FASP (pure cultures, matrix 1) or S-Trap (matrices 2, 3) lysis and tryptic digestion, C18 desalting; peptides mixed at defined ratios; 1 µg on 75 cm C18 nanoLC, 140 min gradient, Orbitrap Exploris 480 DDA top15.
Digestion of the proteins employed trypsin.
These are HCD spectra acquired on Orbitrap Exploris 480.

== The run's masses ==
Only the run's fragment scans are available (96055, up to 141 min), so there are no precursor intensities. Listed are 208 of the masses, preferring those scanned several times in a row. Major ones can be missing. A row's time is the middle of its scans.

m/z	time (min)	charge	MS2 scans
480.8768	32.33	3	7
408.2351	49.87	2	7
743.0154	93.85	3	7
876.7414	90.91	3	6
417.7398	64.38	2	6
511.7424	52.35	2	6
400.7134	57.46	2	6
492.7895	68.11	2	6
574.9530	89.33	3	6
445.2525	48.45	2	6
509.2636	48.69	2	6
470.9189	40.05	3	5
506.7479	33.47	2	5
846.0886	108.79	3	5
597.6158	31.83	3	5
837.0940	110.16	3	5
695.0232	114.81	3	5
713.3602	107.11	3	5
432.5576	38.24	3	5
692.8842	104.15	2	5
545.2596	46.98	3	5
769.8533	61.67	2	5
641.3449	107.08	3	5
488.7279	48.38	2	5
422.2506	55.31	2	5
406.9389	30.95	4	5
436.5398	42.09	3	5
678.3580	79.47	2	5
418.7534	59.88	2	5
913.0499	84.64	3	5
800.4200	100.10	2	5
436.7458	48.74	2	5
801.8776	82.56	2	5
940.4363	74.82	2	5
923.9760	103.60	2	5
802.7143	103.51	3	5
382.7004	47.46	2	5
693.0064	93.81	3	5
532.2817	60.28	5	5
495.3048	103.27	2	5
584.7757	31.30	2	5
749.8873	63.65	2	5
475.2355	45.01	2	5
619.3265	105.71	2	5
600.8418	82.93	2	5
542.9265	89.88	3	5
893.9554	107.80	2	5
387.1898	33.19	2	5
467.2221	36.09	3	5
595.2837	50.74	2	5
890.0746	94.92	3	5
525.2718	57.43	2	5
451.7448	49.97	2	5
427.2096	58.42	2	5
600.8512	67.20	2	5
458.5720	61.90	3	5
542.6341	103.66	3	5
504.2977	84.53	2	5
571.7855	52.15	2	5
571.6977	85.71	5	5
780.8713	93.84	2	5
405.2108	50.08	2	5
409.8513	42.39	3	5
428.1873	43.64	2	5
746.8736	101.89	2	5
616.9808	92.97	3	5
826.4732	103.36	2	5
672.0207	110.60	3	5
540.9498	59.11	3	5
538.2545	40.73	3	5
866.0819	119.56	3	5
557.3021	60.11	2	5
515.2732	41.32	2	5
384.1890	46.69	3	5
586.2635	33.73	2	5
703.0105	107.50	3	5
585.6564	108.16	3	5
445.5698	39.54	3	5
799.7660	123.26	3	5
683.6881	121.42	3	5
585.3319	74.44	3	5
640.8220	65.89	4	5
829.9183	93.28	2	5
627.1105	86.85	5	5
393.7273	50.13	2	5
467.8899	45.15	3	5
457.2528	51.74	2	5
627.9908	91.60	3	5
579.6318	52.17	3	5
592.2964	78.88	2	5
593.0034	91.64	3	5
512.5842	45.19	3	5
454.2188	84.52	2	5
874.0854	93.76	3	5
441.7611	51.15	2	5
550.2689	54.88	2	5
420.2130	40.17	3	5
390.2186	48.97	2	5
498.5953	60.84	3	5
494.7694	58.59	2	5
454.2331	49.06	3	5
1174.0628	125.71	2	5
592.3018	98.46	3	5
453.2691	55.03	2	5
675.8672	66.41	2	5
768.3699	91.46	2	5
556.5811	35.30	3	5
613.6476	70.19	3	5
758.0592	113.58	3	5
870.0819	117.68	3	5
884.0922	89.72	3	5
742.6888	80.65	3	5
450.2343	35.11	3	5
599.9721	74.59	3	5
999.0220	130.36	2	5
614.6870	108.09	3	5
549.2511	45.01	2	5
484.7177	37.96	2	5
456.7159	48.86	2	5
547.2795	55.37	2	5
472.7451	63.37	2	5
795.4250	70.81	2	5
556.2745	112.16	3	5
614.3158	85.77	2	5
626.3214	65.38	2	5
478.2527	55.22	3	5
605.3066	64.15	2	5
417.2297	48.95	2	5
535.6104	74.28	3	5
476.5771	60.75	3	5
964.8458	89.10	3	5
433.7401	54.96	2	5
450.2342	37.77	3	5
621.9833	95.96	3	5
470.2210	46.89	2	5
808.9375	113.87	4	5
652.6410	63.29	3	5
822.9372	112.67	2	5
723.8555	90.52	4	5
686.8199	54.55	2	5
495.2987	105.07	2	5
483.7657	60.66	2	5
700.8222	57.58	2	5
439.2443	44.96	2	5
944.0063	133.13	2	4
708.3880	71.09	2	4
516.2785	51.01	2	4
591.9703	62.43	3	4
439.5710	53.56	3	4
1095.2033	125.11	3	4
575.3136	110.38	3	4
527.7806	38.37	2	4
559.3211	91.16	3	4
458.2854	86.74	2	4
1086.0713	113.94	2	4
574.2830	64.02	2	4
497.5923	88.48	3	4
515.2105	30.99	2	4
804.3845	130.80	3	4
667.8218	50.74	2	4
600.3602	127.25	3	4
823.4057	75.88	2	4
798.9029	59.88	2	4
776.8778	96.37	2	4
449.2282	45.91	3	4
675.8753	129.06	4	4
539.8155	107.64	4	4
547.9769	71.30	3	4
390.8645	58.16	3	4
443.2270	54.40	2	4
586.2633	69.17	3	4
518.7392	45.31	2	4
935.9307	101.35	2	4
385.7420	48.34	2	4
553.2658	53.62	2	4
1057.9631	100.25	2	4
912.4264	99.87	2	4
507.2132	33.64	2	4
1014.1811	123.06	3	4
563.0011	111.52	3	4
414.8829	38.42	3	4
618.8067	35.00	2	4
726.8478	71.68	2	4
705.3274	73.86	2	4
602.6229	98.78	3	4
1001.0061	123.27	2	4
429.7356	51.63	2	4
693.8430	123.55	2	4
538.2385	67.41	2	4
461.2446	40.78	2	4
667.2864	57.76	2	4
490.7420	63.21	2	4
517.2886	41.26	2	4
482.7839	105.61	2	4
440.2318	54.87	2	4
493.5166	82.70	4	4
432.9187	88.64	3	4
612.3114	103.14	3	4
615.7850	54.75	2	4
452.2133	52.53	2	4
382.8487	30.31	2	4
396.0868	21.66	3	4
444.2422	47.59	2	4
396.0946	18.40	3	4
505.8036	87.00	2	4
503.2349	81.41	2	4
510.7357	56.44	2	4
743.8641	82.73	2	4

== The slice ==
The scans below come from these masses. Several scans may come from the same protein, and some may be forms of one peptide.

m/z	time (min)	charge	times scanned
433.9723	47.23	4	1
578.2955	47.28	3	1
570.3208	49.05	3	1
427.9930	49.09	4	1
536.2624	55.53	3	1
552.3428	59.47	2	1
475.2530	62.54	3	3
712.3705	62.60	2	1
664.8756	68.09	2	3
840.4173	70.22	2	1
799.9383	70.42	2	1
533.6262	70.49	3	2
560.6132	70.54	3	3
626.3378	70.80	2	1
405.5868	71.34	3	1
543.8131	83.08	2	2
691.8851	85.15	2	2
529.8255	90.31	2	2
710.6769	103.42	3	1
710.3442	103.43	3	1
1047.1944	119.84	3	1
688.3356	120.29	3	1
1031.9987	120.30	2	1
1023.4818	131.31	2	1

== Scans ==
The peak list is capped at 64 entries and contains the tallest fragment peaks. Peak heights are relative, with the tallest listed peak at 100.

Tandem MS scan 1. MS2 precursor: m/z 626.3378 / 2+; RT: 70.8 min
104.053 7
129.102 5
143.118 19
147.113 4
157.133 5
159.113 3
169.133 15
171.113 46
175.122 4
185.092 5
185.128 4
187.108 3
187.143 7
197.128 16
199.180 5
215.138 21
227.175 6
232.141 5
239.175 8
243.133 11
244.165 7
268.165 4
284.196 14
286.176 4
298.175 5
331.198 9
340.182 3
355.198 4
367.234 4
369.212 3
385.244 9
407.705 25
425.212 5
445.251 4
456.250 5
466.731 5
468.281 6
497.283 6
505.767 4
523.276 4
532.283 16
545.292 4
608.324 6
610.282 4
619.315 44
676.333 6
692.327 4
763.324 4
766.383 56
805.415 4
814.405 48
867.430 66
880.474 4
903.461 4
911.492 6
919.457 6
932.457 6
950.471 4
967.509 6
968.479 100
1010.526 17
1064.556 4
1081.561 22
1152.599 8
Top hit: VAITTFSSNVGR
Conf.: high, 99%
From: Beta-lactamase family protein (RL1716, Q1MIJ9, Rhizobium johnstonii)
Ions assigned: 143.118: a2, 157.133: internal AI-28, 171.113: b2, 185.128: internal AI, 187.143: internal IT-28, 197.128: internal IT-18, 215.138: internal IT, 232.141: y2, 268.165: internal AIT-18, 284.196: b3, 286.176: internal AIT, 367.234: b4-18, 385.244: b4, 425.212: y8-18^2, 445.251: y4, 468.281: b5-18, 532.283: y5, 619.315: y6, 766.383: y7, 867.430: y8, 903.461: b9-18, 950.471: y9-18, 968.479: y9, 1081.561: y10, 1152.599: y11
Further peaks fit a co-eluting peptide: DSMNLM[Oxidation]DVSPK, 2+, precursor 626.78. Ions: 147.113: y1, 244.165: y2, 331.198: y3, 545.292: y5, 692.327: y6, 805.415: y7, 919.457: y8

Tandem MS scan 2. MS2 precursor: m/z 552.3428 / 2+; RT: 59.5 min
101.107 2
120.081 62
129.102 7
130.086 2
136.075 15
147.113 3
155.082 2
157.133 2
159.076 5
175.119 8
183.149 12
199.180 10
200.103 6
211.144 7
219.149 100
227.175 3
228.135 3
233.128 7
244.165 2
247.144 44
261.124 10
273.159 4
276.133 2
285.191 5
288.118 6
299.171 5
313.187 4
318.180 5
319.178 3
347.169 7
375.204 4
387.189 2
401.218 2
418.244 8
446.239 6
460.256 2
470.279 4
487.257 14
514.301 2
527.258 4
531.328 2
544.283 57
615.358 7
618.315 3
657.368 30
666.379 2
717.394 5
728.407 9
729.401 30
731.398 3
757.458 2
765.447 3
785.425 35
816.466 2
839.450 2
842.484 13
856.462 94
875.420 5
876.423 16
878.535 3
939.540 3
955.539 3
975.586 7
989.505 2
Top hit: KPLVTAFVTK
Conf.: fairly high, 90%
From: Beta-lactamase family protein (RL1716, Q1MIJ9, Rhizobium johnstonii)
Ions assigned: 101.107: a1, 120.081: Imm-F, 129.102: y1-18, 130.086: y1-17, 147.113: y1, 470.279: b9-18^2, 666.379: y6, 757.458: b7, 765.447: y7, 878.535: y8, 975.586: y9
Further peaks fit a co-eluting peptide: FVAGAIGPTNR, 2+, precursor 551.80. Ions: 175.119: y1, 247.144: b2, 318.180: b3, 375.204: b4, 446.239: b5, 487.257: y4, 544.283: y5, 657.368: y6, 728.407: y7, 785.425: y8, 856.462: y9

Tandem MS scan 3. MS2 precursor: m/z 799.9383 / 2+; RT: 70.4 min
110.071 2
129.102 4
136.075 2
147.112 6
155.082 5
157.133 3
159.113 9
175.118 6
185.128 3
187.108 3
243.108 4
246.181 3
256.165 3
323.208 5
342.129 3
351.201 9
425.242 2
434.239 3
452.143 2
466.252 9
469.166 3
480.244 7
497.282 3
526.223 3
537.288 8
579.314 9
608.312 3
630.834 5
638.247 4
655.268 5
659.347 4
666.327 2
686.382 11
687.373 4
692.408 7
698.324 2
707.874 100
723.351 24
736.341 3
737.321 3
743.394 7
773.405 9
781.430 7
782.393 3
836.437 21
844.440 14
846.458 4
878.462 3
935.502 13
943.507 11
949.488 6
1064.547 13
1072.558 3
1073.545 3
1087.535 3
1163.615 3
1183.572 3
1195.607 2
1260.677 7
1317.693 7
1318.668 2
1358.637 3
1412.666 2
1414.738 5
Top hit: LAPGPVEVIGEAPHGR
Conf.: high, 99%
From: Beta-lactamase family protein (RL1716, Q1MIJ9, Rhizobium johnstonii)
Ions assigned: 110.071: Imm-H, 155.082: internal PG, 157.133: a2, 175.118: y1, 185.128: b2, 351.201: internal PGPV, 425.242: internal PVEV, 466.252: y4, 480.244: internal PGPVE, 537.288: y5, 579.314: internal PGPVEV, 630.834: y12^2, 659.347: y13^2, 666.327: y6, 707.874: y14^2, 723.351: y7, 743.394: y15^2, 836.437: y8, 935.502: y9, 1064.547: y10, 1163.615: y11, 1260.677: y12, 1317.693: y13, 1414.738: y14

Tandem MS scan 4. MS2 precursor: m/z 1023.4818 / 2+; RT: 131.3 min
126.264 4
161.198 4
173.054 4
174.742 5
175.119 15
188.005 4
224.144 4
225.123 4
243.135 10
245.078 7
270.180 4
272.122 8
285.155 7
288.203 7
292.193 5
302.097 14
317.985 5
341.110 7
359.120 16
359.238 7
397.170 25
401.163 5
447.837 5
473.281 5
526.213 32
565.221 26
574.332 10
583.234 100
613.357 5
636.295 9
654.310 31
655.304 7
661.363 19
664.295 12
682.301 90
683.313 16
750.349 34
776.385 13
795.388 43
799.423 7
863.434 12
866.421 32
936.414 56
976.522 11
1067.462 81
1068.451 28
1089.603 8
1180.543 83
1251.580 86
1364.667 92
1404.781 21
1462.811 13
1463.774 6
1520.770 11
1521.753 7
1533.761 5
Top hit: [Gln->pyro-Glu]-QLGDEGVLALMC[Carbamidomethyl]DSTNALR
Conf.: high, 99%
From: Beta-lactamase family protein (RL1716, Q1MIJ9, Rhizobium johnstonii)
Ions assigned: 173.054: internal GD, 175.119: y1, 225.123: b2, 245.078: internal DE, 270.180: internal GVL, 288.203: y2, 302.097: internal GDE, 359.120: internal GDEG, 359.238: y3, 397.170: b4, 401.163: internal DEGV, 473.281: y4, 526.213: b5, 565.221: b6-18, 574.332: y5, 583.234: b6, 654.310: a7, 661.363: y6, 664.295: b7-18, 682.301: b7, 776.385: y7, 795.388: b8, 866.421: b9, 936.414: y8, 1067.462: y9, 1180.543: y10, 1251.580: y11, 1364.667: y12, 1520.770: y14

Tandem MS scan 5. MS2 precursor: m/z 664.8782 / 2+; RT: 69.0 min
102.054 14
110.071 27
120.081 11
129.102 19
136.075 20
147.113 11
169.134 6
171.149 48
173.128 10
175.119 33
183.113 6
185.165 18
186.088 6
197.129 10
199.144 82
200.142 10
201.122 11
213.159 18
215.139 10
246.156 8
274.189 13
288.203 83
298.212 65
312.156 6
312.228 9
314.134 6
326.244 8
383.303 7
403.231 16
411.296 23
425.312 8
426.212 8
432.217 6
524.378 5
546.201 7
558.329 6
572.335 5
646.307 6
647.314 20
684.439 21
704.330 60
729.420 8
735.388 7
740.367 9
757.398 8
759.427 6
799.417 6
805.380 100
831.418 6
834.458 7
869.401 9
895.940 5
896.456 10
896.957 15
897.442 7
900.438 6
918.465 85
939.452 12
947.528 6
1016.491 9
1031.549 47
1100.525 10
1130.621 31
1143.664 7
Top hit: VVVILTGSQGEAR
Conf.: high, 99%
From: Beta-lactamase family protein (RL1716, Q1MIJ9, Rhizobium johnstonii)
Ions assigned: 102.054: Imm-E, 171.149: a2, 175.119: y1, 185.165: internal VI-28, 186.088: internal QG, 197.129: internal LT-18, 199.144: b2, 213.159: internal VI, 215.139: internal LT, 246.156: y2, 298.212: b3, 312.228: internal VVI, 326.244: internal VIL, 383.303: a4, 411.296: b4, 425.312: internal VVIL, 432.217: y4, 524.378: b5, 647.314: y6, 704.330: y7, 805.380: y8, 918.465: y9, 1031.549: y10, 1130.621: y11

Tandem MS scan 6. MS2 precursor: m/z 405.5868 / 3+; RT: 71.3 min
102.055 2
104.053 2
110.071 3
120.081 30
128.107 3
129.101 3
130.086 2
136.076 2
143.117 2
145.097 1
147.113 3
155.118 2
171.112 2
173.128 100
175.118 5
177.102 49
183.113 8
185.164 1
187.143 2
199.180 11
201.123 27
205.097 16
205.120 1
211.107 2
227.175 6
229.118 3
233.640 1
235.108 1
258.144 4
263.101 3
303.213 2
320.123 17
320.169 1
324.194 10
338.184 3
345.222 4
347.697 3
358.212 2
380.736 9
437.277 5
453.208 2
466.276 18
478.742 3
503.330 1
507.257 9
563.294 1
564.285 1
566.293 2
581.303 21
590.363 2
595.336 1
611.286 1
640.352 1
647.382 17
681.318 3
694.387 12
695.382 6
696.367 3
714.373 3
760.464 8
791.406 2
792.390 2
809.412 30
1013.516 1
Top hit: EVLLLGSSLKR
Conf.: high, 99%
From: Beta-lactamase family protein (RL1716, Q1MIJ9, Rhizobium johnstonii)
Ions assigned: 102.055: a1, 175.118: y1, 201.123: a2, 211.107: b2-18, 229.118: b2, 303.213: y2, 324.194: y6^2, 380.736: y7^2, 437.277: y8^2, 503.330: y4, 590.363: y5, 647.382: y6, 760.464: y7
Further peaks fit a co-eluting peptide: SLGFDIDYRK, 3+, precursor 405.21. Ions: 147.113: y1, 258.144: b3, 466.276: y3, 581.303: y4, 694.387: y5, 809.412: y6

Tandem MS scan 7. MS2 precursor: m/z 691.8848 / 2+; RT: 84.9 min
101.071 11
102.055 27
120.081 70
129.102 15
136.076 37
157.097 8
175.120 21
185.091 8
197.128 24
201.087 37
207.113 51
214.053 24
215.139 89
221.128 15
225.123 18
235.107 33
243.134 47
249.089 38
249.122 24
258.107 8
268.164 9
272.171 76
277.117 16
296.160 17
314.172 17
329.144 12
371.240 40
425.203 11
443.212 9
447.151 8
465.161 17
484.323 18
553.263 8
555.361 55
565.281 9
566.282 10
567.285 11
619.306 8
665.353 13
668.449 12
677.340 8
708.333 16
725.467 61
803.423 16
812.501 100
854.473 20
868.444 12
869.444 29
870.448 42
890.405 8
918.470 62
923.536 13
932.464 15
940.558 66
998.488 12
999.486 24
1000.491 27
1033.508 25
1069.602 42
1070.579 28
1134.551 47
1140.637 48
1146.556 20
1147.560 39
Top hit: ELAEQSGIALVPR
Conf.: low, 50%
Next best: ELAEQSGIAIVPR [low, 50%]
Leucine and isoleucine cannot be told apart here.
From: Beta-lactamase family protein (RL1716, Q1MIJ9, Rhizobium johnstonii)
Ions assigned for the first candidate: 101.071: Imm-Q, 102.055: a1, 175.120: y1, 197.128: internal VP, 201.087: internal AE, 215.139: a2, 225.123: b2-18, 243.134: b2, 258.107: internal EQ, 272.171: y2, 296.160: b3-18, 314.172: b3, 329.144: internal AEQ, 371.240: y3, 425.203: b4-18, 443.212: b4, 484.323: y4, 553.263: b5-18, 555.361: y5, 668.449: y6, 725.467: y7, 812.501: y8, 923.536: y9-17, 940.558: y9, 1069.602: y10, 1140.637: y11

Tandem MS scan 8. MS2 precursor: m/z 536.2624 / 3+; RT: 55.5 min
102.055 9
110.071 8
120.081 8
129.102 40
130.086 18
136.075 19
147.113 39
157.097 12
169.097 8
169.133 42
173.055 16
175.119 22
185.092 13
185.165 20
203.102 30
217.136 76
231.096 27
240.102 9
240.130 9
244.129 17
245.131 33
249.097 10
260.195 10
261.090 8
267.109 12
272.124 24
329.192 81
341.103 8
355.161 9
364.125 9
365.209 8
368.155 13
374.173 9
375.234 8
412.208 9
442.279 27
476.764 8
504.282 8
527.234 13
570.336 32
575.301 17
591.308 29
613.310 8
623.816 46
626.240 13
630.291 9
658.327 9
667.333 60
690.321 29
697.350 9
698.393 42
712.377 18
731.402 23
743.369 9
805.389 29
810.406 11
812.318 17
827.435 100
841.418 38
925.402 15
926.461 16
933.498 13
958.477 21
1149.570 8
Top hit: DGVSPSEKDVSESLR with an M+2 precursor
Conf.: high, 99%
From: Beta-lactamase family protein (RL1716, Q1MIJ9, Rhizobium johnstonii)
Ions assigned: 102.055: Imm-E, 173.055: b2, 175.119: y1, 244.129: a3, 272.124: b3, 375.234: y3, 504.282: y4, 591.308: y5, 623.816: y11^2, 658.327: y12-18^2, 667.333: y12^2, 933.498: y8, 1149.570: y10

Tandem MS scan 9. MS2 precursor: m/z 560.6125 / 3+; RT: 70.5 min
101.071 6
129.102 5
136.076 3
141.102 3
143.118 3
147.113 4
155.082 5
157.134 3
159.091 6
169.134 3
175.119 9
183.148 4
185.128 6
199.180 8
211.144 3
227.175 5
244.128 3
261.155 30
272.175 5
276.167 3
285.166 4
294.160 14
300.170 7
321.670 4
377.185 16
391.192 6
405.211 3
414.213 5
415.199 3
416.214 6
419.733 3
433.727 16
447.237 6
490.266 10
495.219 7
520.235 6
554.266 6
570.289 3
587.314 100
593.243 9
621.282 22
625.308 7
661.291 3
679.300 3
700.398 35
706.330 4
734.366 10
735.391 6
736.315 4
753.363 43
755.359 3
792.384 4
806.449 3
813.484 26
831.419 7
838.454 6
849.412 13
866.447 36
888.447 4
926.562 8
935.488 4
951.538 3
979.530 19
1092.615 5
Top hit: IDHEPSLGPLTDETR
Conf.: high, 99%
From: Beta-lactamase family protein (RL1716, Q1MIJ9, Rhizobium johnstonii)
Ions assigned: 175.119: y1, 276.167: y2, 405.211: y3, 416.214: y7^2, 495.219: b4, 520.235: y4, 621.282: y5, 661.291: b6-18, 679.300: b6, 734.366: y6, 753.363: b14^2, 792.384: b7, 831.419: y7, 849.412: b8, 888.447: y8
Further peaks fit a co-eluting peptide: QRPGDAQIIIPVSER, 3+, precursor 560.31. Ions: 285.166: b2, 391.192: y3, 554.266: b5, 587.314: y5, 625.308: b6, 700.398: y6, 813.484: y7, 866.447: b8, 926.562: y8, 979.530: b9, 1092.615: b10

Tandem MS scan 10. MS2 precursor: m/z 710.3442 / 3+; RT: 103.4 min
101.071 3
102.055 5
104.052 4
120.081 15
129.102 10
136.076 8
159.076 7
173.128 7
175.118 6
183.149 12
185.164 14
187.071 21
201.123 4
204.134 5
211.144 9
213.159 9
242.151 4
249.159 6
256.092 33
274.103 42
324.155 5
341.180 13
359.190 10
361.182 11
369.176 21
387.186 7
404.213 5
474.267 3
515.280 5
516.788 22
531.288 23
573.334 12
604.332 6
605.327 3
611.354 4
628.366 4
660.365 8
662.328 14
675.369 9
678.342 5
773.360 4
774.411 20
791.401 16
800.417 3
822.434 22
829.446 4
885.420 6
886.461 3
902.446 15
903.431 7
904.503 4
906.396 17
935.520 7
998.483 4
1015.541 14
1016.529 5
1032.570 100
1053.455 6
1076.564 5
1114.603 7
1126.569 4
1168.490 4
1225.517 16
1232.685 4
Top hit: IYKDGTLIGDFDEMGIGER
Conf.: high, 99%
From: Beta-lactamase family protein (RL1716, Q1MIJ9, Rhizobium johnstonii)
Ions assigned: 102.055: Imm-E, 104.052: Imm-M, 120.081: Imm-F, 136.076: Imm-Y, 175.118: y1, 249.159: a2, 361.182: y3, 387.186: y7-18^2, 474.267: y4, 531.288: y5, 662.328: y6, 678.342: b6, 773.360: y7-18, 774.411: b7-17, 904.503: b8, 906.396: y8, 1053.455: y9, 1076.564: b10, 1168.490: y10, 1225.517: y11
Further peaks fit a co-eluting peptide: GESLPIFATVAEGK, 2+, precursor 709.88. Ions: 187.071: b2, 204.134: y2, 274.103: b3, 404.213: y4, 604.332: y6, 675.369: y7, 822.434: y8, 935.520: y9, 1015.541: b10, 1032.570: y10, 1232.685: y12

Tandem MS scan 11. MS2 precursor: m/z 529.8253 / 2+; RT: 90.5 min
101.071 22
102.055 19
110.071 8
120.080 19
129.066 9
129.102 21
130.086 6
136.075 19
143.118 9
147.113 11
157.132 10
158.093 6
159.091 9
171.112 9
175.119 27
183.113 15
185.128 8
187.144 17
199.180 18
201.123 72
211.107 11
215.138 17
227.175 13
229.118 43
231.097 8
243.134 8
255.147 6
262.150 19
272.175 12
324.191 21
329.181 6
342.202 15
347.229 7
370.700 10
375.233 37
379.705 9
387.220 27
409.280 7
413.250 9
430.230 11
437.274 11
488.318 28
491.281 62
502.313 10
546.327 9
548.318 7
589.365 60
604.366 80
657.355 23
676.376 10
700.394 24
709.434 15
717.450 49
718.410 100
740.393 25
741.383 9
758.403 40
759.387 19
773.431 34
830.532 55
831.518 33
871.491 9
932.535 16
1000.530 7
Against scan 6, this peptide measures about 156.10 Da lighter. Recurring here: that scan's b2. Moved by the same mass: that scan's y2 to 147.113 (y1 here), y4 to 347.229 (y3 here), y6 to 491.281 (y5 here), y7 to 604.366 (y6 here).
Top hit: EVLLLGSSLK
Conf.: high, 99%
From: Beta-lactamase family protein (RL1716, Q1MIJ9, Rhizobium johnstonii)
Ions assigned: 102.055: a1, 129.102: y1-18, 130.086: y1-17, 147.113: y1, 201.123: a2, 211.107: b2-18, 229.118: b2, 324.191: b3-18, 342.202: b3, 347.229: y3, 437.274: b4-18, 491.281: y5, 604.366: y6, 717.450: y7, 830.532: y8
Further peaks fit a co-eluting peptide: KATEVQTLETLLSR, 3+, precursor 530.30. Ions: 175.119: y1, 262.150: y2, 375.233: y3, 430.230: b4, 488.318: y4, 589.365: y5, 657.355: b6, 718.410: y6, 758.403: b7, 871.491: b8, 932.535: y8, 1000.530: b9

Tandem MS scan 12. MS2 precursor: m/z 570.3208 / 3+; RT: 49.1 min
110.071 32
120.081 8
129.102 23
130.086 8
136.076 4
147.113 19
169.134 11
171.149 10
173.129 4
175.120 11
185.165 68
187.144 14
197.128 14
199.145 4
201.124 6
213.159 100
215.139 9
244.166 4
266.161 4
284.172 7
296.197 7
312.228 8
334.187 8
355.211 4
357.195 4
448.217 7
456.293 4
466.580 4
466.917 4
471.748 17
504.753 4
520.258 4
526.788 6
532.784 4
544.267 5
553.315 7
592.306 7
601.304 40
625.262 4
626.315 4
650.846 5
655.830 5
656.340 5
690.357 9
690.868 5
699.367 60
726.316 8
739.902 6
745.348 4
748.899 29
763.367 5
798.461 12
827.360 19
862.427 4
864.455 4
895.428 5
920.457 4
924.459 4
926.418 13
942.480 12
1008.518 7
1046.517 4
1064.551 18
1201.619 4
Top hit: IVVPVHGEATHLTAHK
Conf.: high, 99%
From: Beta-lactamase family protein (RL1716, Q1MIJ9, Rhizobium johnstonii)
Ions assigned: 110.071: Imm-H, 129.102: y1-18, 130.086: y1-17, 147.113: y1, 169.134: internal VP-28, 171.149: internal VV-28, 185.165: a2, 187.144: internal LT-28, 197.128: internal VP, 199.145: internal VV, 213.159: b2, 215.139: internal LT, 266.161: y2-18, 284.172: y2, 296.197: internal VVP, 312.228: b3, 334.187: internal PVH, 355.211: y3, 466.580: y13^3, 466.917: y13^3 isotope, 532.784: y10^2, 592.306: y11-18^2, 601.304: y11^2, 650.846: y12^2, 690.357: y13-18^2, 690.868: y13-17^2, 699.367: y13^2, 739.902: y14-18^2, 748.899: y14^2, 1046.517: y10-18, 1064.551: y10, 1201.619: y11

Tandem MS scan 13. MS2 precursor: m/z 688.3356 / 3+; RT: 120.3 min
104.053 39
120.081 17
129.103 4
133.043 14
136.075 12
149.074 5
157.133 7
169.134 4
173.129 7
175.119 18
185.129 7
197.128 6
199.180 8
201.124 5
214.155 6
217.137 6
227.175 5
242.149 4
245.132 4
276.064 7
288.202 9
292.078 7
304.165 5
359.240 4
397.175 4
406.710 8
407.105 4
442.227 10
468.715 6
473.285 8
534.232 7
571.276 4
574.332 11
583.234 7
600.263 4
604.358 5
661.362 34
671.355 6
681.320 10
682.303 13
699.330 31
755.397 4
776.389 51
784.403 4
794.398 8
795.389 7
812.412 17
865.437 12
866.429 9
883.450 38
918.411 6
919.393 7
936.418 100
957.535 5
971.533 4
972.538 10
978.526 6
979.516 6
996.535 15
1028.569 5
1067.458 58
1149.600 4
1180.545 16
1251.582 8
Compared with scan 4, the neutral mass is about 17.04 Da heavier. Recurring here: scan 4's y4, y5, y6, y7, y8, y9, y10 and y11. Moved by the same mass: scan 4's b6 to 600.263, b7 to 699.330, b8 to 812.412, b9 to 883.450.
Top hit: QLGDEGVLALMC[Carbamidomethyl]DSTNALR
Conf.: high, 99%
From: Beta-lactamase family protein (RL1716, Q1MIJ9, Rhizobium johnstonii)
Ions assigned: 104.053: Imm-M, 133.043: Imm-C(cam), 157.133: internal LA-28, 175.119: y1, 185.129: internal LA, 214.155: a2, 217.137: internal LM-28, 242.149: b2, 245.132: internal LM, 276.064: internal C[Carbamidomethyl]D, 288.202: y2, 292.078: internal MC[Carbamidomethyl], 359.240: y3, 397.175: b4-17, 407.105: internal MC[Carbamidomethyl]D, 468.715: y8^2, 473.285: y4, 534.232: y9^2, 574.332: y5, 583.234: b6-17, 600.263: b6, 661.362: y6, 681.320: b7-18, 682.303: b7-17, 699.330: b7, 776.389: y7, 794.398: b8-18, 795.389: b8-17, 812.412: b8, 865.437: b9-18, 866.429: b9-17, 883.450: b9, 918.411: y8-18, 919.393: y8-17, 936.418: y8, 978.526: b10-18, 979.516: b10-17, 996.535: b10, 1067.458: y9, 1180.545: y10, 1251.582: y11

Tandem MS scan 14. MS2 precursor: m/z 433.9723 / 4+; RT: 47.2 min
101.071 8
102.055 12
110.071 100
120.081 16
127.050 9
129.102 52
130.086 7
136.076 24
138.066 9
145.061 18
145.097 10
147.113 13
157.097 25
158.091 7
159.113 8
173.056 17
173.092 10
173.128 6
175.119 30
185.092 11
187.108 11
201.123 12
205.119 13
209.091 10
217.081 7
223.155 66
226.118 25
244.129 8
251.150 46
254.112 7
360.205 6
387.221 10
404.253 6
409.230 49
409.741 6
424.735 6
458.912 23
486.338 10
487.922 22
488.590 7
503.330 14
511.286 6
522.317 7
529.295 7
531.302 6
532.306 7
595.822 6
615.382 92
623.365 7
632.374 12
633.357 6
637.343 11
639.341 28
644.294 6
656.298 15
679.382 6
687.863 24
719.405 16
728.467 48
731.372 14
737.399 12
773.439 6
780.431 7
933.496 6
Top hit: DGVSPSEKDVSESLRK
Conf.: high, 99%
From: Beta-lactamase family protein (RL1716, Q1MIJ9, Rhizobium johnstonii)
Ions assigned: 102.055: Imm-E, 129.102: y1-18, 130.086: y1-17, 145.061: a2, 147.113: y1, 173.056: b2, 244.129: a3, 254.112: b3-18, 360.205: y6^2, 409.741: y7^2, 458.912: y12^3, 487.922: y13^3, 503.330: y4, 531.302: y9^2, 595.822: y10^2, 632.374: y5, 639.341: y11^2, 687.863: y12^2, 719.405: y6, 731.372: y13^2, 933.496: y8

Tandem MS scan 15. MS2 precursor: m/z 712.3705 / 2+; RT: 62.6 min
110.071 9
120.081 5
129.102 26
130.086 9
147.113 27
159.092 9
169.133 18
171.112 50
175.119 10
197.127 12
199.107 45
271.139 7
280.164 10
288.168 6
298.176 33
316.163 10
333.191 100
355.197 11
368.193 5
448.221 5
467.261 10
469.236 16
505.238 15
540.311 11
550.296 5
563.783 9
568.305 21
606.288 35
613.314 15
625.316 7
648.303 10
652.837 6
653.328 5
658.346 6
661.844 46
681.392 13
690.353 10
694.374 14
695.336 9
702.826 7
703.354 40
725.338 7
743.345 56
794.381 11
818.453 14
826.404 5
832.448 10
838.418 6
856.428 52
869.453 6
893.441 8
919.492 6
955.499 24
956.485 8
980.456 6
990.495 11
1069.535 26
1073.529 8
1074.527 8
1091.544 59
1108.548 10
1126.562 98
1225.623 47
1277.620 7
Top hit: TPVGNVIHTGDWK
Conf.: high, 99%
From: Beta-lactamase family protein (RL1716, Q1MIJ9, Rhizobium johnstonii)
Ions assigned: 110.071: Imm-H, 129.102: y1-18, 130.086: y1-17, 147.113: y1, 159.092: Imm-W, 169.133: internal PV-28, 171.112: a2, 197.127: internal PV, 199.107: b2, 271.139: internal VGN, 280.164: b3-18, 298.176: b3, 316.163: y2-17, 333.191: y2, 355.197: b4, 368.193: internal PVGN, 448.221: y3, 467.261: internal PVGNV, 469.236: b5, 505.238: y4, 540.311: a6, 550.296: b6-18, 563.783: y10^2, 568.305: b6, 606.288: y5, 613.314: y11^2, 652.837: y12-18^2, 653.328: y12-17^2, 661.844: y12^2, 681.392: b7, 703.354: prec-18^2, 725.338: y6-18, 743.345: y6, 818.453: b8, 838.418: y7-18, 856.428: y7, 919.492: b9, 955.499: y8, 1069.535: y9, 1073.529: b11-18, 1074.527: b11-17, 1091.544: b11, 1108.548: y10-18, 1126.562: y10, 1225.623: y11, 1277.620: b12

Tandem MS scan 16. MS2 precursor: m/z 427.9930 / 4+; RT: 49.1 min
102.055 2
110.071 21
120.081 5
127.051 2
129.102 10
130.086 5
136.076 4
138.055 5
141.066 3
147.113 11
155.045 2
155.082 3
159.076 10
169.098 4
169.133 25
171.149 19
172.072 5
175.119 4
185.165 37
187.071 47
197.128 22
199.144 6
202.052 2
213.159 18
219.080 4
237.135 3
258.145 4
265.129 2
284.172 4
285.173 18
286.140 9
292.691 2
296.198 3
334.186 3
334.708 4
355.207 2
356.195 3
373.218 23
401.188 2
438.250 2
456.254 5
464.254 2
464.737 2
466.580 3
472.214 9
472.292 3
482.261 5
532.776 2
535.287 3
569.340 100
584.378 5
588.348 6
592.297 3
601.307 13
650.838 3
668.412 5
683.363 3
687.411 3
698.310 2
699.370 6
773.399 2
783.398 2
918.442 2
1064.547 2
Same neutral mass as scan 12, at another charge and at about the same time. Shared peaks include scan 12's y2, y3, y10, y10^2, y11^2, y12^2, y13^2 and y13^3.
Top hit: IVVPVHGEATHLTAHK
Conf.: high, 99%
From: Beta-lactamase family protein (RL1716, Q1MIJ9, Rhizobium johnstonii)
Ions assigned: 102.055: Imm-E, 110.071: Imm-H, 129.102: y1-18, 130.086: y1-17, 147.113: y1, 159.076: internal GE-28, 169.133: internal VP-28, 171.149: internal VV-28, 185.165: a2, 187.071: internal GE, 197.128: internal VP, 199.144: internal VV, 213.159: b2, 237.135: internal VH, 284.172: y2, 285.173: y5^2, 296.198: internal VVP, 334.186: internal PVH, 355.207: y3, 438.250: y4-18, 456.254: y4, 466.580: y13^3, 532.776: y10^2, 569.340: y5, 592.297: y11-18^2, 601.307: y11^2, 650.838: y12^2, 699.370: y13^2, 1064.547: y10

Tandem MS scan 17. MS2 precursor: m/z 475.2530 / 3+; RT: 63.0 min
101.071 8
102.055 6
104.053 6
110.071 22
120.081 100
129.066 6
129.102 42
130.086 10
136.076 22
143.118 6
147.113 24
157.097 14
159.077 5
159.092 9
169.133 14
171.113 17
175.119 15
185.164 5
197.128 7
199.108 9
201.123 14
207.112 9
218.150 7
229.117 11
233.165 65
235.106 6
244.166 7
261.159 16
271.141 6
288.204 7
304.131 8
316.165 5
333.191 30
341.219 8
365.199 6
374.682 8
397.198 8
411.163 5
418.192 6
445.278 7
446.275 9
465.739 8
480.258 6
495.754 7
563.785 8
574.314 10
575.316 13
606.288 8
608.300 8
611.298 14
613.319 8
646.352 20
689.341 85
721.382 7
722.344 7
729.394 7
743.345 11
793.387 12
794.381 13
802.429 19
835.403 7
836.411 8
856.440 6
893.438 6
Same neutral mass as scan 15, at another charge and at about the same time. Recurring here: scan 15's b2, y1, y2, y5, y6, y10^2 and y11^2.
Top hit: TPVGNVIHTGDWK
Conf.: fairly high, 90%
From: Beta-lactamase family protein (RL1716, Q1MIJ9, Rhizobium johnstonii)
Ions assigned: 110.071: Imm-H, 129.102: y1-18, 130.086: y1-17, 147.113: y1, 159.092: Imm-W, 171.113: a2, 199.108: b2, 316.165: y2-17, 333.191: y2, 563.785: y10^2, 606.288: y5, 613.319: y11^2, 743.345: y6

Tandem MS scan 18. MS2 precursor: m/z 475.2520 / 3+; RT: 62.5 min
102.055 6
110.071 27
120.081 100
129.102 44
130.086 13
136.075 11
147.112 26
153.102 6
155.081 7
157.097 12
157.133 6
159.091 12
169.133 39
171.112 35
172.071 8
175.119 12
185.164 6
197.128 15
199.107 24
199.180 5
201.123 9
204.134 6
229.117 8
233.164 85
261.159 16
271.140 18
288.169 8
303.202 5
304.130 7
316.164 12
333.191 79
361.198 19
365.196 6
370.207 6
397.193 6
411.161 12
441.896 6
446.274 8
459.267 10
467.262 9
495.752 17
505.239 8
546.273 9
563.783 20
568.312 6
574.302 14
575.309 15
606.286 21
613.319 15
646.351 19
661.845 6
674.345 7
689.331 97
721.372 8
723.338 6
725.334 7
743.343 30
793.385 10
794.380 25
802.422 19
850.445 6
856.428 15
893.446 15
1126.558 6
The same precursor as scan 17 and at about the same time. Shared peaks include scan 17's b2, y1, y2, y5, y6, y10^2 and y11^2.
Top hit: TPVGNVIHTGDWK
Conf.: fairly high, 90%
From: Beta-lactamase family protein (RL1716, Q1MIJ9, Rhizobium johnstonii)
Ions assigned: 110.071: Imm-H, 129.102: y1-18, 130.086: y1-17, 147.112: y1, 159.091: Imm-W, 171.112: a2, 199.107: b2, 271.140: internal VGN, 316.164: y2-17, 333.191: y2, 370.207: internal VGNV, 411.161: internal HTGD, 467.262: internal PVGNV, 505.239: y4, 546.273: b11^2, 563.783: y10^2, 568.312: b6, 606.286: y5, 613.319: y11^2, 661.845: y12^2, 725.334: y6-18, 743.343: y6, 856.428: y7, 1126.558: y10

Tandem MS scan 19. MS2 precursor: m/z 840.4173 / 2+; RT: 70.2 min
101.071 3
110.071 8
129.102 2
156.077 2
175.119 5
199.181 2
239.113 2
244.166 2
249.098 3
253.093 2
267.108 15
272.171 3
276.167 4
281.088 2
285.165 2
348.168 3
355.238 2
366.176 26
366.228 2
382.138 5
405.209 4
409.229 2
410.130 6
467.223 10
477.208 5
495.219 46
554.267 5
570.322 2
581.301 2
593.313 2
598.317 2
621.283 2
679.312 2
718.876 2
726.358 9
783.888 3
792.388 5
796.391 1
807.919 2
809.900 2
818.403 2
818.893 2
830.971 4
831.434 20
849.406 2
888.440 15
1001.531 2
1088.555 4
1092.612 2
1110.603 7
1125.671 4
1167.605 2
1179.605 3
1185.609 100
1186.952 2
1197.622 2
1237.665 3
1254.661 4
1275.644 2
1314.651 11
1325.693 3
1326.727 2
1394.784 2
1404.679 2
Same neutral mass as scan 9, at another charge and at about the same time. Recurring here: that scan's b6, b7, b8, y1, y2, y3, y5 and y8.
Top hit: IDHEPSLGPLTDETR
Conf.: high, 99%
From: Beta-lactamase family protein (RL1716, Q1MIJ9, Rhizobium johnstonii)
Ions assigned: 110.071: Imm-H, 175.119: y1, 239.113: internal HE-28, 249.098: internal HE-18, 253.093: internal DH, 267.108: internal HE, 276.167: y2, 348.168: b3-18, 366.176: b3, 382.138: internal DHE, 405.209: y3, 467.223: a4, 477.208: b4-18, 495.219: b4, 593.313: y11^2, 621.283: y5, 679.312: b6, 726.358: y13^2, 792.388: b7, 849.406: b8, 888.440: y8, 1001.531: y9, 1088.555: y10, 1167.605: y11-18, 1185.609: y11, 1314.651: y12, 1404.679: b13

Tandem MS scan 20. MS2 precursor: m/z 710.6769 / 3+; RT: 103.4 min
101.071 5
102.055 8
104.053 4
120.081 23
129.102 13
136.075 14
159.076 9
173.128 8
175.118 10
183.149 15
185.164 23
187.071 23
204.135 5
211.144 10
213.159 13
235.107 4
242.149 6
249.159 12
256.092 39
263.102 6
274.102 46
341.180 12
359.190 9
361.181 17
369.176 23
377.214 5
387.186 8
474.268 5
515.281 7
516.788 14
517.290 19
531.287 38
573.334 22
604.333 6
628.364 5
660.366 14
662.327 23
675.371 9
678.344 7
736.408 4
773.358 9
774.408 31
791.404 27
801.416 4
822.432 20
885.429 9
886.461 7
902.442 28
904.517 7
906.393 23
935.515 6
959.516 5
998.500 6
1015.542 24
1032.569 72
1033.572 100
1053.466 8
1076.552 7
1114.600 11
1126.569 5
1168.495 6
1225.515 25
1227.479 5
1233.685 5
Top hit: IYKDGTLIGDFDEMGIGER with an M+1 precursor
Conf.: high, 99%
From: Beta-lactamase family protein (RL1716, Q1MIJ9, Rhizobium johnstonii)
Ions assigned: 102.055: Imm-E, 104.053: Imm-M, 120.081: Imm-F, 136.075: Imm-Y, 175.118: y1, 249.159: a2, 256.092: internal DGT-18, 274.102: internal DGT, 361.181: y3, 387.186: y7-18^2, 474.268: y4, 531.287: y5, 662.327: y6, 678.344: b6, 773.358: y7-18, 774.408: b7-17, 904.517: b8, 906.393: y8, 1053.466: y9, 1076.552: b10, 1168.495: y10, 1225.515: y11

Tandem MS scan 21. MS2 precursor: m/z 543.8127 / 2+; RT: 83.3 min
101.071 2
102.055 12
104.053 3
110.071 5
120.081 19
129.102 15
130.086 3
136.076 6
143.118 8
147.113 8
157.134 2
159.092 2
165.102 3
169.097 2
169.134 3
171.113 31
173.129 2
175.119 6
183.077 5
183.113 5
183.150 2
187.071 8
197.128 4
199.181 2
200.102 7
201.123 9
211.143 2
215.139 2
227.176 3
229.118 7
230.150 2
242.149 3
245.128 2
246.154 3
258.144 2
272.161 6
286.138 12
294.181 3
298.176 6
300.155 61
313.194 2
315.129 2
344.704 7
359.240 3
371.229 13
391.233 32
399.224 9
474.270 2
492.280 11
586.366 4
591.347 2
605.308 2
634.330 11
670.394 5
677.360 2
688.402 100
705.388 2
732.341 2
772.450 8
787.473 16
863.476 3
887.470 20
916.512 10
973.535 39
Top hit: IGEVPVTPFK
Conf.: high, 99%
From: Beta-lactamase family protein (RL1716, Q1MIJ9, Rhizobium johnstonii)
Ions assigned: 102.055: Imm-E, 120.081: Imm-F, 129.102: y1-18, 130.086: y1-17, 143.118: a2, 147.113: y1, 169.134: internal VP-28, 171.113: b2, 173.129: internal VT-28, 183.113: internal VT-18, 187.071: internal GE, 197.128: internal VP, 201.123: internal VT, 229.118: internal EV, 245.128: internal PF, 272.161: a3, 286.138: internal GEV, 294.181: y2, 298.176: internal PVT, 300.155: b3, 344.704: y6^2, 371.229: a4, 391.233: y3, 399.224: b4, 474.270: y4-18, 492.280: y4, 591.347: y5, 670.394: y6-18, 688.402: y6, 787.473: y7, 916.512: y8, 973.535: y9
Further peaks fit a co-eluting peptide: AQDWNLLAR, 2+, precursor 543.79. Ions: 175.119: y1, 200.102: b2, 246.154: y2, 315.129: b3, 359.240: y3, 586.366: y5, 772.450: y6, 887.470: y7

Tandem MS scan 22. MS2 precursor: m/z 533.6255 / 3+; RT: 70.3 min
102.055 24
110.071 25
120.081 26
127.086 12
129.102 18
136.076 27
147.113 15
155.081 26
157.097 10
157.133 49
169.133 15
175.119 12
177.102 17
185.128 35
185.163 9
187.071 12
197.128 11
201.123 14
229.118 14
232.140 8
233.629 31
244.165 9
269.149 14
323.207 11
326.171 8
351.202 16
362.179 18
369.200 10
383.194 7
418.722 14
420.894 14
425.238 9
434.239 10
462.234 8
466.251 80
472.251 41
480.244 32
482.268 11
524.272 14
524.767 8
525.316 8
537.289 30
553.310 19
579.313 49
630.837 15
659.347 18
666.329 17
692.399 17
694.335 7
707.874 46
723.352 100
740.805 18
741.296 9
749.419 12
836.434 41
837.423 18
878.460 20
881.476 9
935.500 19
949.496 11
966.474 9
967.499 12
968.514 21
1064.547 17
Same neutral mass as scan 3, at another charge and at about the same time. Recurring here: that scan's y6, y7, y8, y9, y10, y12^2, y13^2 and y14^2.
Top hit: LAPGPVEVIGEAPHGR
Conf.: high, 99%
From: Beta-lactamase family protein (RL1716, Q1MIJ9, Rhizobium johnstonii)
Ions assigned: 102.055: Imm-E, 110.071: Imm-H, 127.086: internal PG-28, 155.081: internal PG, 157.133: a2, 169.133: internal PV-28, 175.119: y1, 185.128: b2, 187.071: internal GE, 197.128: internal PV, 201.123: internal VE-28, 229.118: internal VE, 232.140: y2, 233.629: y4^2, 269.149: y5^2, 326.171: internal PVE, 351.202: internal PGPV, 362.179: y7^2, 369.200: y3, 383.194: internal GPVE, 418.722: y8^2, 425.238: internal PVEV, 466.251: y4, 472.251: y14^3, 480.244: internal PGPVE, 537.289: y5, 579.313: internal PGPVEV, 630.837: y12^2, 659.347: y13^2, 666.329: y6, 707.874: y14^2, 723.352: y7, 836.434: y8, 935.500: y9, 1064.547: y10

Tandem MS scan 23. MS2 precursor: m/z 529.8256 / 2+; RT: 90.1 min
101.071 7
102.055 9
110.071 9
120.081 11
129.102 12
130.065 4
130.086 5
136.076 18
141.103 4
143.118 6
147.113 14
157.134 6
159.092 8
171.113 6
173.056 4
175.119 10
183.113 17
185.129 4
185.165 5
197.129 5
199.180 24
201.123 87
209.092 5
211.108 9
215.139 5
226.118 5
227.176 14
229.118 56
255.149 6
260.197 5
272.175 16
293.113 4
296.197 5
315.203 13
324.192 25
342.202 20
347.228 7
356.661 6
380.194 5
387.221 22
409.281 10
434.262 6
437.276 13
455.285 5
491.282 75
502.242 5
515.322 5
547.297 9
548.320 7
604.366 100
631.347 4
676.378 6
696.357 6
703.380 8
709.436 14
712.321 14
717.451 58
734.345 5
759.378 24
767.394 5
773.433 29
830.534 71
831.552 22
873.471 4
Same precursor as scan 11 and at about the same time. Shared peaks include scan 11's b2, b3, y1, y3, y5, y6, y7 and y8.
Top hit: EVLLLGSSLK
Conf.: high, 99%
From: Beta-lactamase family protein (RL1716, Q1MIJ9, Rhizobium johnstonii)
Ions assigned: 102.055: a1, 129.102: y1-18, 130.086: y1-17, 143.118: internal LG-28, 147.113: y1, 171.113: internal LG, 199.180: internal LL-28, 201.123: a2, 211.108: b2-18, 227.176: internal LL, 229.118: b2, 260.197: y2, 324.192: b3-18, 342.202: b3, 347.228: y3, 434.262: y4, 437.276: b4-18, 455.285: b4, 491.282: y5, 604.366: y6, 717.451: y7, 830.534: y8

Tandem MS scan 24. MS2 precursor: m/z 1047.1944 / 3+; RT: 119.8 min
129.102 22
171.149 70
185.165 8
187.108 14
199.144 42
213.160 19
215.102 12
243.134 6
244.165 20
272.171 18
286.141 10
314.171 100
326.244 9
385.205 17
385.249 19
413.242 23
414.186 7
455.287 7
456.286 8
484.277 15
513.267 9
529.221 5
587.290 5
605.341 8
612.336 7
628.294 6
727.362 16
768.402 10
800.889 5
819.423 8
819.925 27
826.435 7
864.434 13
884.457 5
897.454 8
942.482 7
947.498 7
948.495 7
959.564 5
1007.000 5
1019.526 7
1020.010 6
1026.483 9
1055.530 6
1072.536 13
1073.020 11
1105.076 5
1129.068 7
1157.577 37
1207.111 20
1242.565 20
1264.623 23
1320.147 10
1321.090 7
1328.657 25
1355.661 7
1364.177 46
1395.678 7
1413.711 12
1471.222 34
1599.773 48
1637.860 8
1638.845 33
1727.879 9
Top hit: VVDVAQDVGLMEGVKPFISEEEYGYIPR
Conf.: high, 99%
From: Beta-lactamase family protein (RL1716, Q1MIJ9, Rhizobium johnstonii)
Ions assigned: 171.149: a2, 187.108: internal VD-28, 199.144: b2, 215.102: internal VD, 272.171: y2, 286.141: internal DVA, 314.171: b3, 413.242: b4, 484.277: b5, 605.341: y5, 612.336: b6, 727.362: b7, 768.402: y6, 819.423: b16^2, 826.435: b8, 864.434: y14^2, 884.457: b17-17^2, 897.454: y7, 942.482: y16^2, 1007.000: y17^2, 1026.483: y8, 1072.536: y18^2, 1129.068: y19^2, 1157.577: y20^2, 1207.111: y21^2, 1242.565: y10, 1264.623: y22^2, 1320.147: y23-17^2, 1328.657: y23^2, 1355.661: y11, 1364.177: y24^2, 1395.678: b14-17, 1413.711: y25^2, 1471.222: y26^2, 1599.773: y13, 1637.860: b16, 1727.879: y14

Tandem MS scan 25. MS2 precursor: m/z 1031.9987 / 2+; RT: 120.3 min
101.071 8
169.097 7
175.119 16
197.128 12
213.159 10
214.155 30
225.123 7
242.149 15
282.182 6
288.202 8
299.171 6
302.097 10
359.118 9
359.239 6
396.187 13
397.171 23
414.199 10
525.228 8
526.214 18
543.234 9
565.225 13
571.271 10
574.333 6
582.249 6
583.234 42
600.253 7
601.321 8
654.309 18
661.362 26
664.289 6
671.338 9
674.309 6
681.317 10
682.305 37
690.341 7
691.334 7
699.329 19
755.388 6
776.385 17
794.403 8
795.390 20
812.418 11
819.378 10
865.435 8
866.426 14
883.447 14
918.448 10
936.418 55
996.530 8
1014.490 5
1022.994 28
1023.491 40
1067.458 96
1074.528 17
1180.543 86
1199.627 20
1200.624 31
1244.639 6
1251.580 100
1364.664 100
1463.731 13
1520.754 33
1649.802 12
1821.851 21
The same neutral mass as scan 13, in a different charge state and at about the same time. Shared peaks include that scan's y3, y5, y6, y7, y8, y9, y10 and y11.
Top hit: QLGDEGVLALMC[Carbamidomethyl]DSTNALR
Conf.: high, 99%
From: Beta-lactamase family protein (RL1716, Q1MIJ9, Rhizobium johnstonii)
Ions assigned: 101.071: a1, 175.119: y1, 213.159: internal VL, 214.155: a2, 225.123: b2-17, 242.149: b2, 288.202: y2, 299.171: b3, 302.097: internal GDE, 359.118: internal GDEG, 359.239: y3, 396.187: b4-18, 397.171: b4-17, 414.199: b4, 525.228: b5-18, 526.214: b5-17, 543.234: b5, 574.333: y5, 582.249: b6-18, 583.234: b6-17, 661.362: y6, 671.338: a7, 681.317: b7-18, 682.305: b7-17, 699.329: b7, 776.385: y7, 794.403: b8-18, 795.390: b8-17, 812.418: b8, 865.435: b9-18, 866.426: b9-17, 883.447: b9, 936.418: y8, 996.530: b10, 1022.994: prec-18^2, 1023.491: prec-17^2, 1067.458: y9, 1180.543: y10, 1251.580: y11, 1364.664: y12, 1463.731: y13, 1520.754: y14, 1649.802: y15, 1821.851: y17
Further peaks fit a co-eluting peptide: AWSSELLTATNLSEEQMPALVEGTEQAGK, 3+, precursor 1030.84. Ions: 674.309: b6, 690.341: y7, 819.378: y8, 918.448: y9, 1199.627: y12

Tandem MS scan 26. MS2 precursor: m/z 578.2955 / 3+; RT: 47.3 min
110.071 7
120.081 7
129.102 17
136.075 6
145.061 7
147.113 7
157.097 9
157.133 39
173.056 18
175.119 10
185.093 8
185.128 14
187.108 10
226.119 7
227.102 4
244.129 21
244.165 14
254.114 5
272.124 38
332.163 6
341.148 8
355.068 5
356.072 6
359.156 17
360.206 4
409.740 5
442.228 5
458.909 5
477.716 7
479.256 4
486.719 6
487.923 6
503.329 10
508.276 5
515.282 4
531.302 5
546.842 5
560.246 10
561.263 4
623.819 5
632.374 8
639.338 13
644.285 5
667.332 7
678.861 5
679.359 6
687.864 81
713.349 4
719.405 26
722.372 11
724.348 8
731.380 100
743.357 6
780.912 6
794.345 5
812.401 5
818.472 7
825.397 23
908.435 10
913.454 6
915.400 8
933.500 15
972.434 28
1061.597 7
Same neutral mass as scan 14, at another charge and at about the same time. Recurring here: scan 14's y6^2, y7^2, y8, y9^2, y11^2, y12^2, y13^2 and y13^3.
Top hit: DGVSPSEKDVSESLRK
Conf.: high, 99%
From: Beta-lactamase family protein (RL1716, Q1MIJ9, Rhizobium johnstonii)
Ions assigned: 129.102: y1-18, 145.061: a2, 147.113: y1, 157.097: internal GV, 173.056: b2, 185.093: internal SP, 187.108: internal VS, 244.129: a3, 254.114: b3-18, 272.124: b3, 341.148: b4-18, 359.156: b4, 360.206: y6^2, 409.740: y7^2, 442.228: internal PSEK, 487.923: y13^3, 503.329: y4, 531.302: y9^2, 632.374: y5, 639.338: y11^2, 678.861: y12-18^2, 679.359: y12-18^2 isotope, 687.864: y12^2, 719.405: y6, 722.372: y13-18^2, 731.380: y13^2, 780.912: y14^2, 818.472: y7, 915.400: b9, 933.500: y8, 1061.597: y9
Further peaks fit a co-eluting peptide: AIM[Oxidation]TTDTYPK, 2+, precursor 578.78. Ions: 185.128: b2, 244.165: y2, 332.163: b3, 508.276: y4, 724.348: y6, 825.397: y7, 972.434: y8

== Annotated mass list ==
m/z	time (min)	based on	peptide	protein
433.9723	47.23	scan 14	DGVSPSEKDVSESLRK	Beta-lactamase family protein (Q1MIJ9)
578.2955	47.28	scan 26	DGVSPSEKDVSESLRK	Beta-lactamase family protein (Q1MIJ9)
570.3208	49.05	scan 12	IVVPVHGEATHLTAHK	Beta-lactamase family protein (Q1MIJ9)
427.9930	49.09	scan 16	IVVPVHGEATHLTAHK	Beta-lactamase family protein (Q1MIJ9)
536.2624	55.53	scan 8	DGVSPSEKDVSESLR with an M+2 precursor	Beta-lactamase family protein (Q1MIJ9)
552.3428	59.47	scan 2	KPLVTAFVTK	Beta-lactamase family protein (Q1MIJ9)
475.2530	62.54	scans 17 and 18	TPVGNVIHTGDWK	Beta-lactamase family protein (Q1MIJ9)
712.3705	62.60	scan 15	TPVGNVIHTGDWK	Beta-lactamase family protein (Q1MIJ9)
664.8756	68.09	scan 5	VVVILTGSQGEAR	Beta-lactamase family protein (Q1MIJ9)
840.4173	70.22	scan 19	IDHEPSLGPLTDETR	Beta-lactamase family protein (Q1MIJ9)
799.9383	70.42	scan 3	LAPGPVEVIGEAPHGR	Beta-lactamase family protein (Q1MIJ9)
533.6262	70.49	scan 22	LAPGPVEVIGEAPHGR	Beta-lactamase family protein (Q1MIJ9)
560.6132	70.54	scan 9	IDHEPSLGPLTDETR	Beta-lactamase family protein (Q1MIJ9)
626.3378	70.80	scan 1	VAITTFSSNVGR	Beta-lactamase family protein (Q1MIJ9)
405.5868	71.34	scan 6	EVLLLGSSLKR	Beta-lactamase family protein (Q1MIJ9)
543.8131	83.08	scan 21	IGEVPVTPFK	Beta-lactamase family protein (Q1MIJ9)
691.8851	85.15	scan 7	ELAEQSGIALVPR (I or L uncertain)	Beta-lactamase family protein (Q1MIJ9)
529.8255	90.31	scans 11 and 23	EVLLLGSSLK	Beta-lactamase family protein (Q1MIJ9)
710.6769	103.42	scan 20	IYKDGTLIGDFDEMGIGER with an M+1 precursor	Beta-lactamase family protein (Q1MIJ9)
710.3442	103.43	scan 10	IYKDGTLIGDFDEMGIGER	Beta-lactamase family protein (Q1MIJ9)
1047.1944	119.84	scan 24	VVDVAQDVGLMEGVKPFISEEEYGYIPR	Beta-lactamase family protein (Q1MIJ9)
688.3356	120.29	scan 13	QLGDEGVLALMC[Carbamidomethyl]DSTNALR	Beta-lactamase family protein (Q1MIJ9)
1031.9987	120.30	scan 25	QLGDEGVLALMC[Carbamidomethyl]DSTNALR	Beta-lactamase family protein (Q1MIJ9)
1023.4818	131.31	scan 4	[Gln->pyro-Glu]-QLGDEGVLALMC[Carbamidomethyl]DSTNALR	Beta-lactamase family protein (Q1MIJ9)

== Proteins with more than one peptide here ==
- Scans 1, 2, 3, 4, 5, 6, 7, 8, 9, 10, 11, 12, 13, 14, 15, 16, 17, 18, 19, 20, 21, 22, 23, 24, 25 and 26: 16 peptides of Beta-lactamase family protein (RL1716, Q1MIJ9, Rhizobium johnstonii). These scans cover residues 117-126, 157-184, 187-221, 230-241, 255-293, 296-308, 388-416, 425-459 and 546-555 of its 556 residues.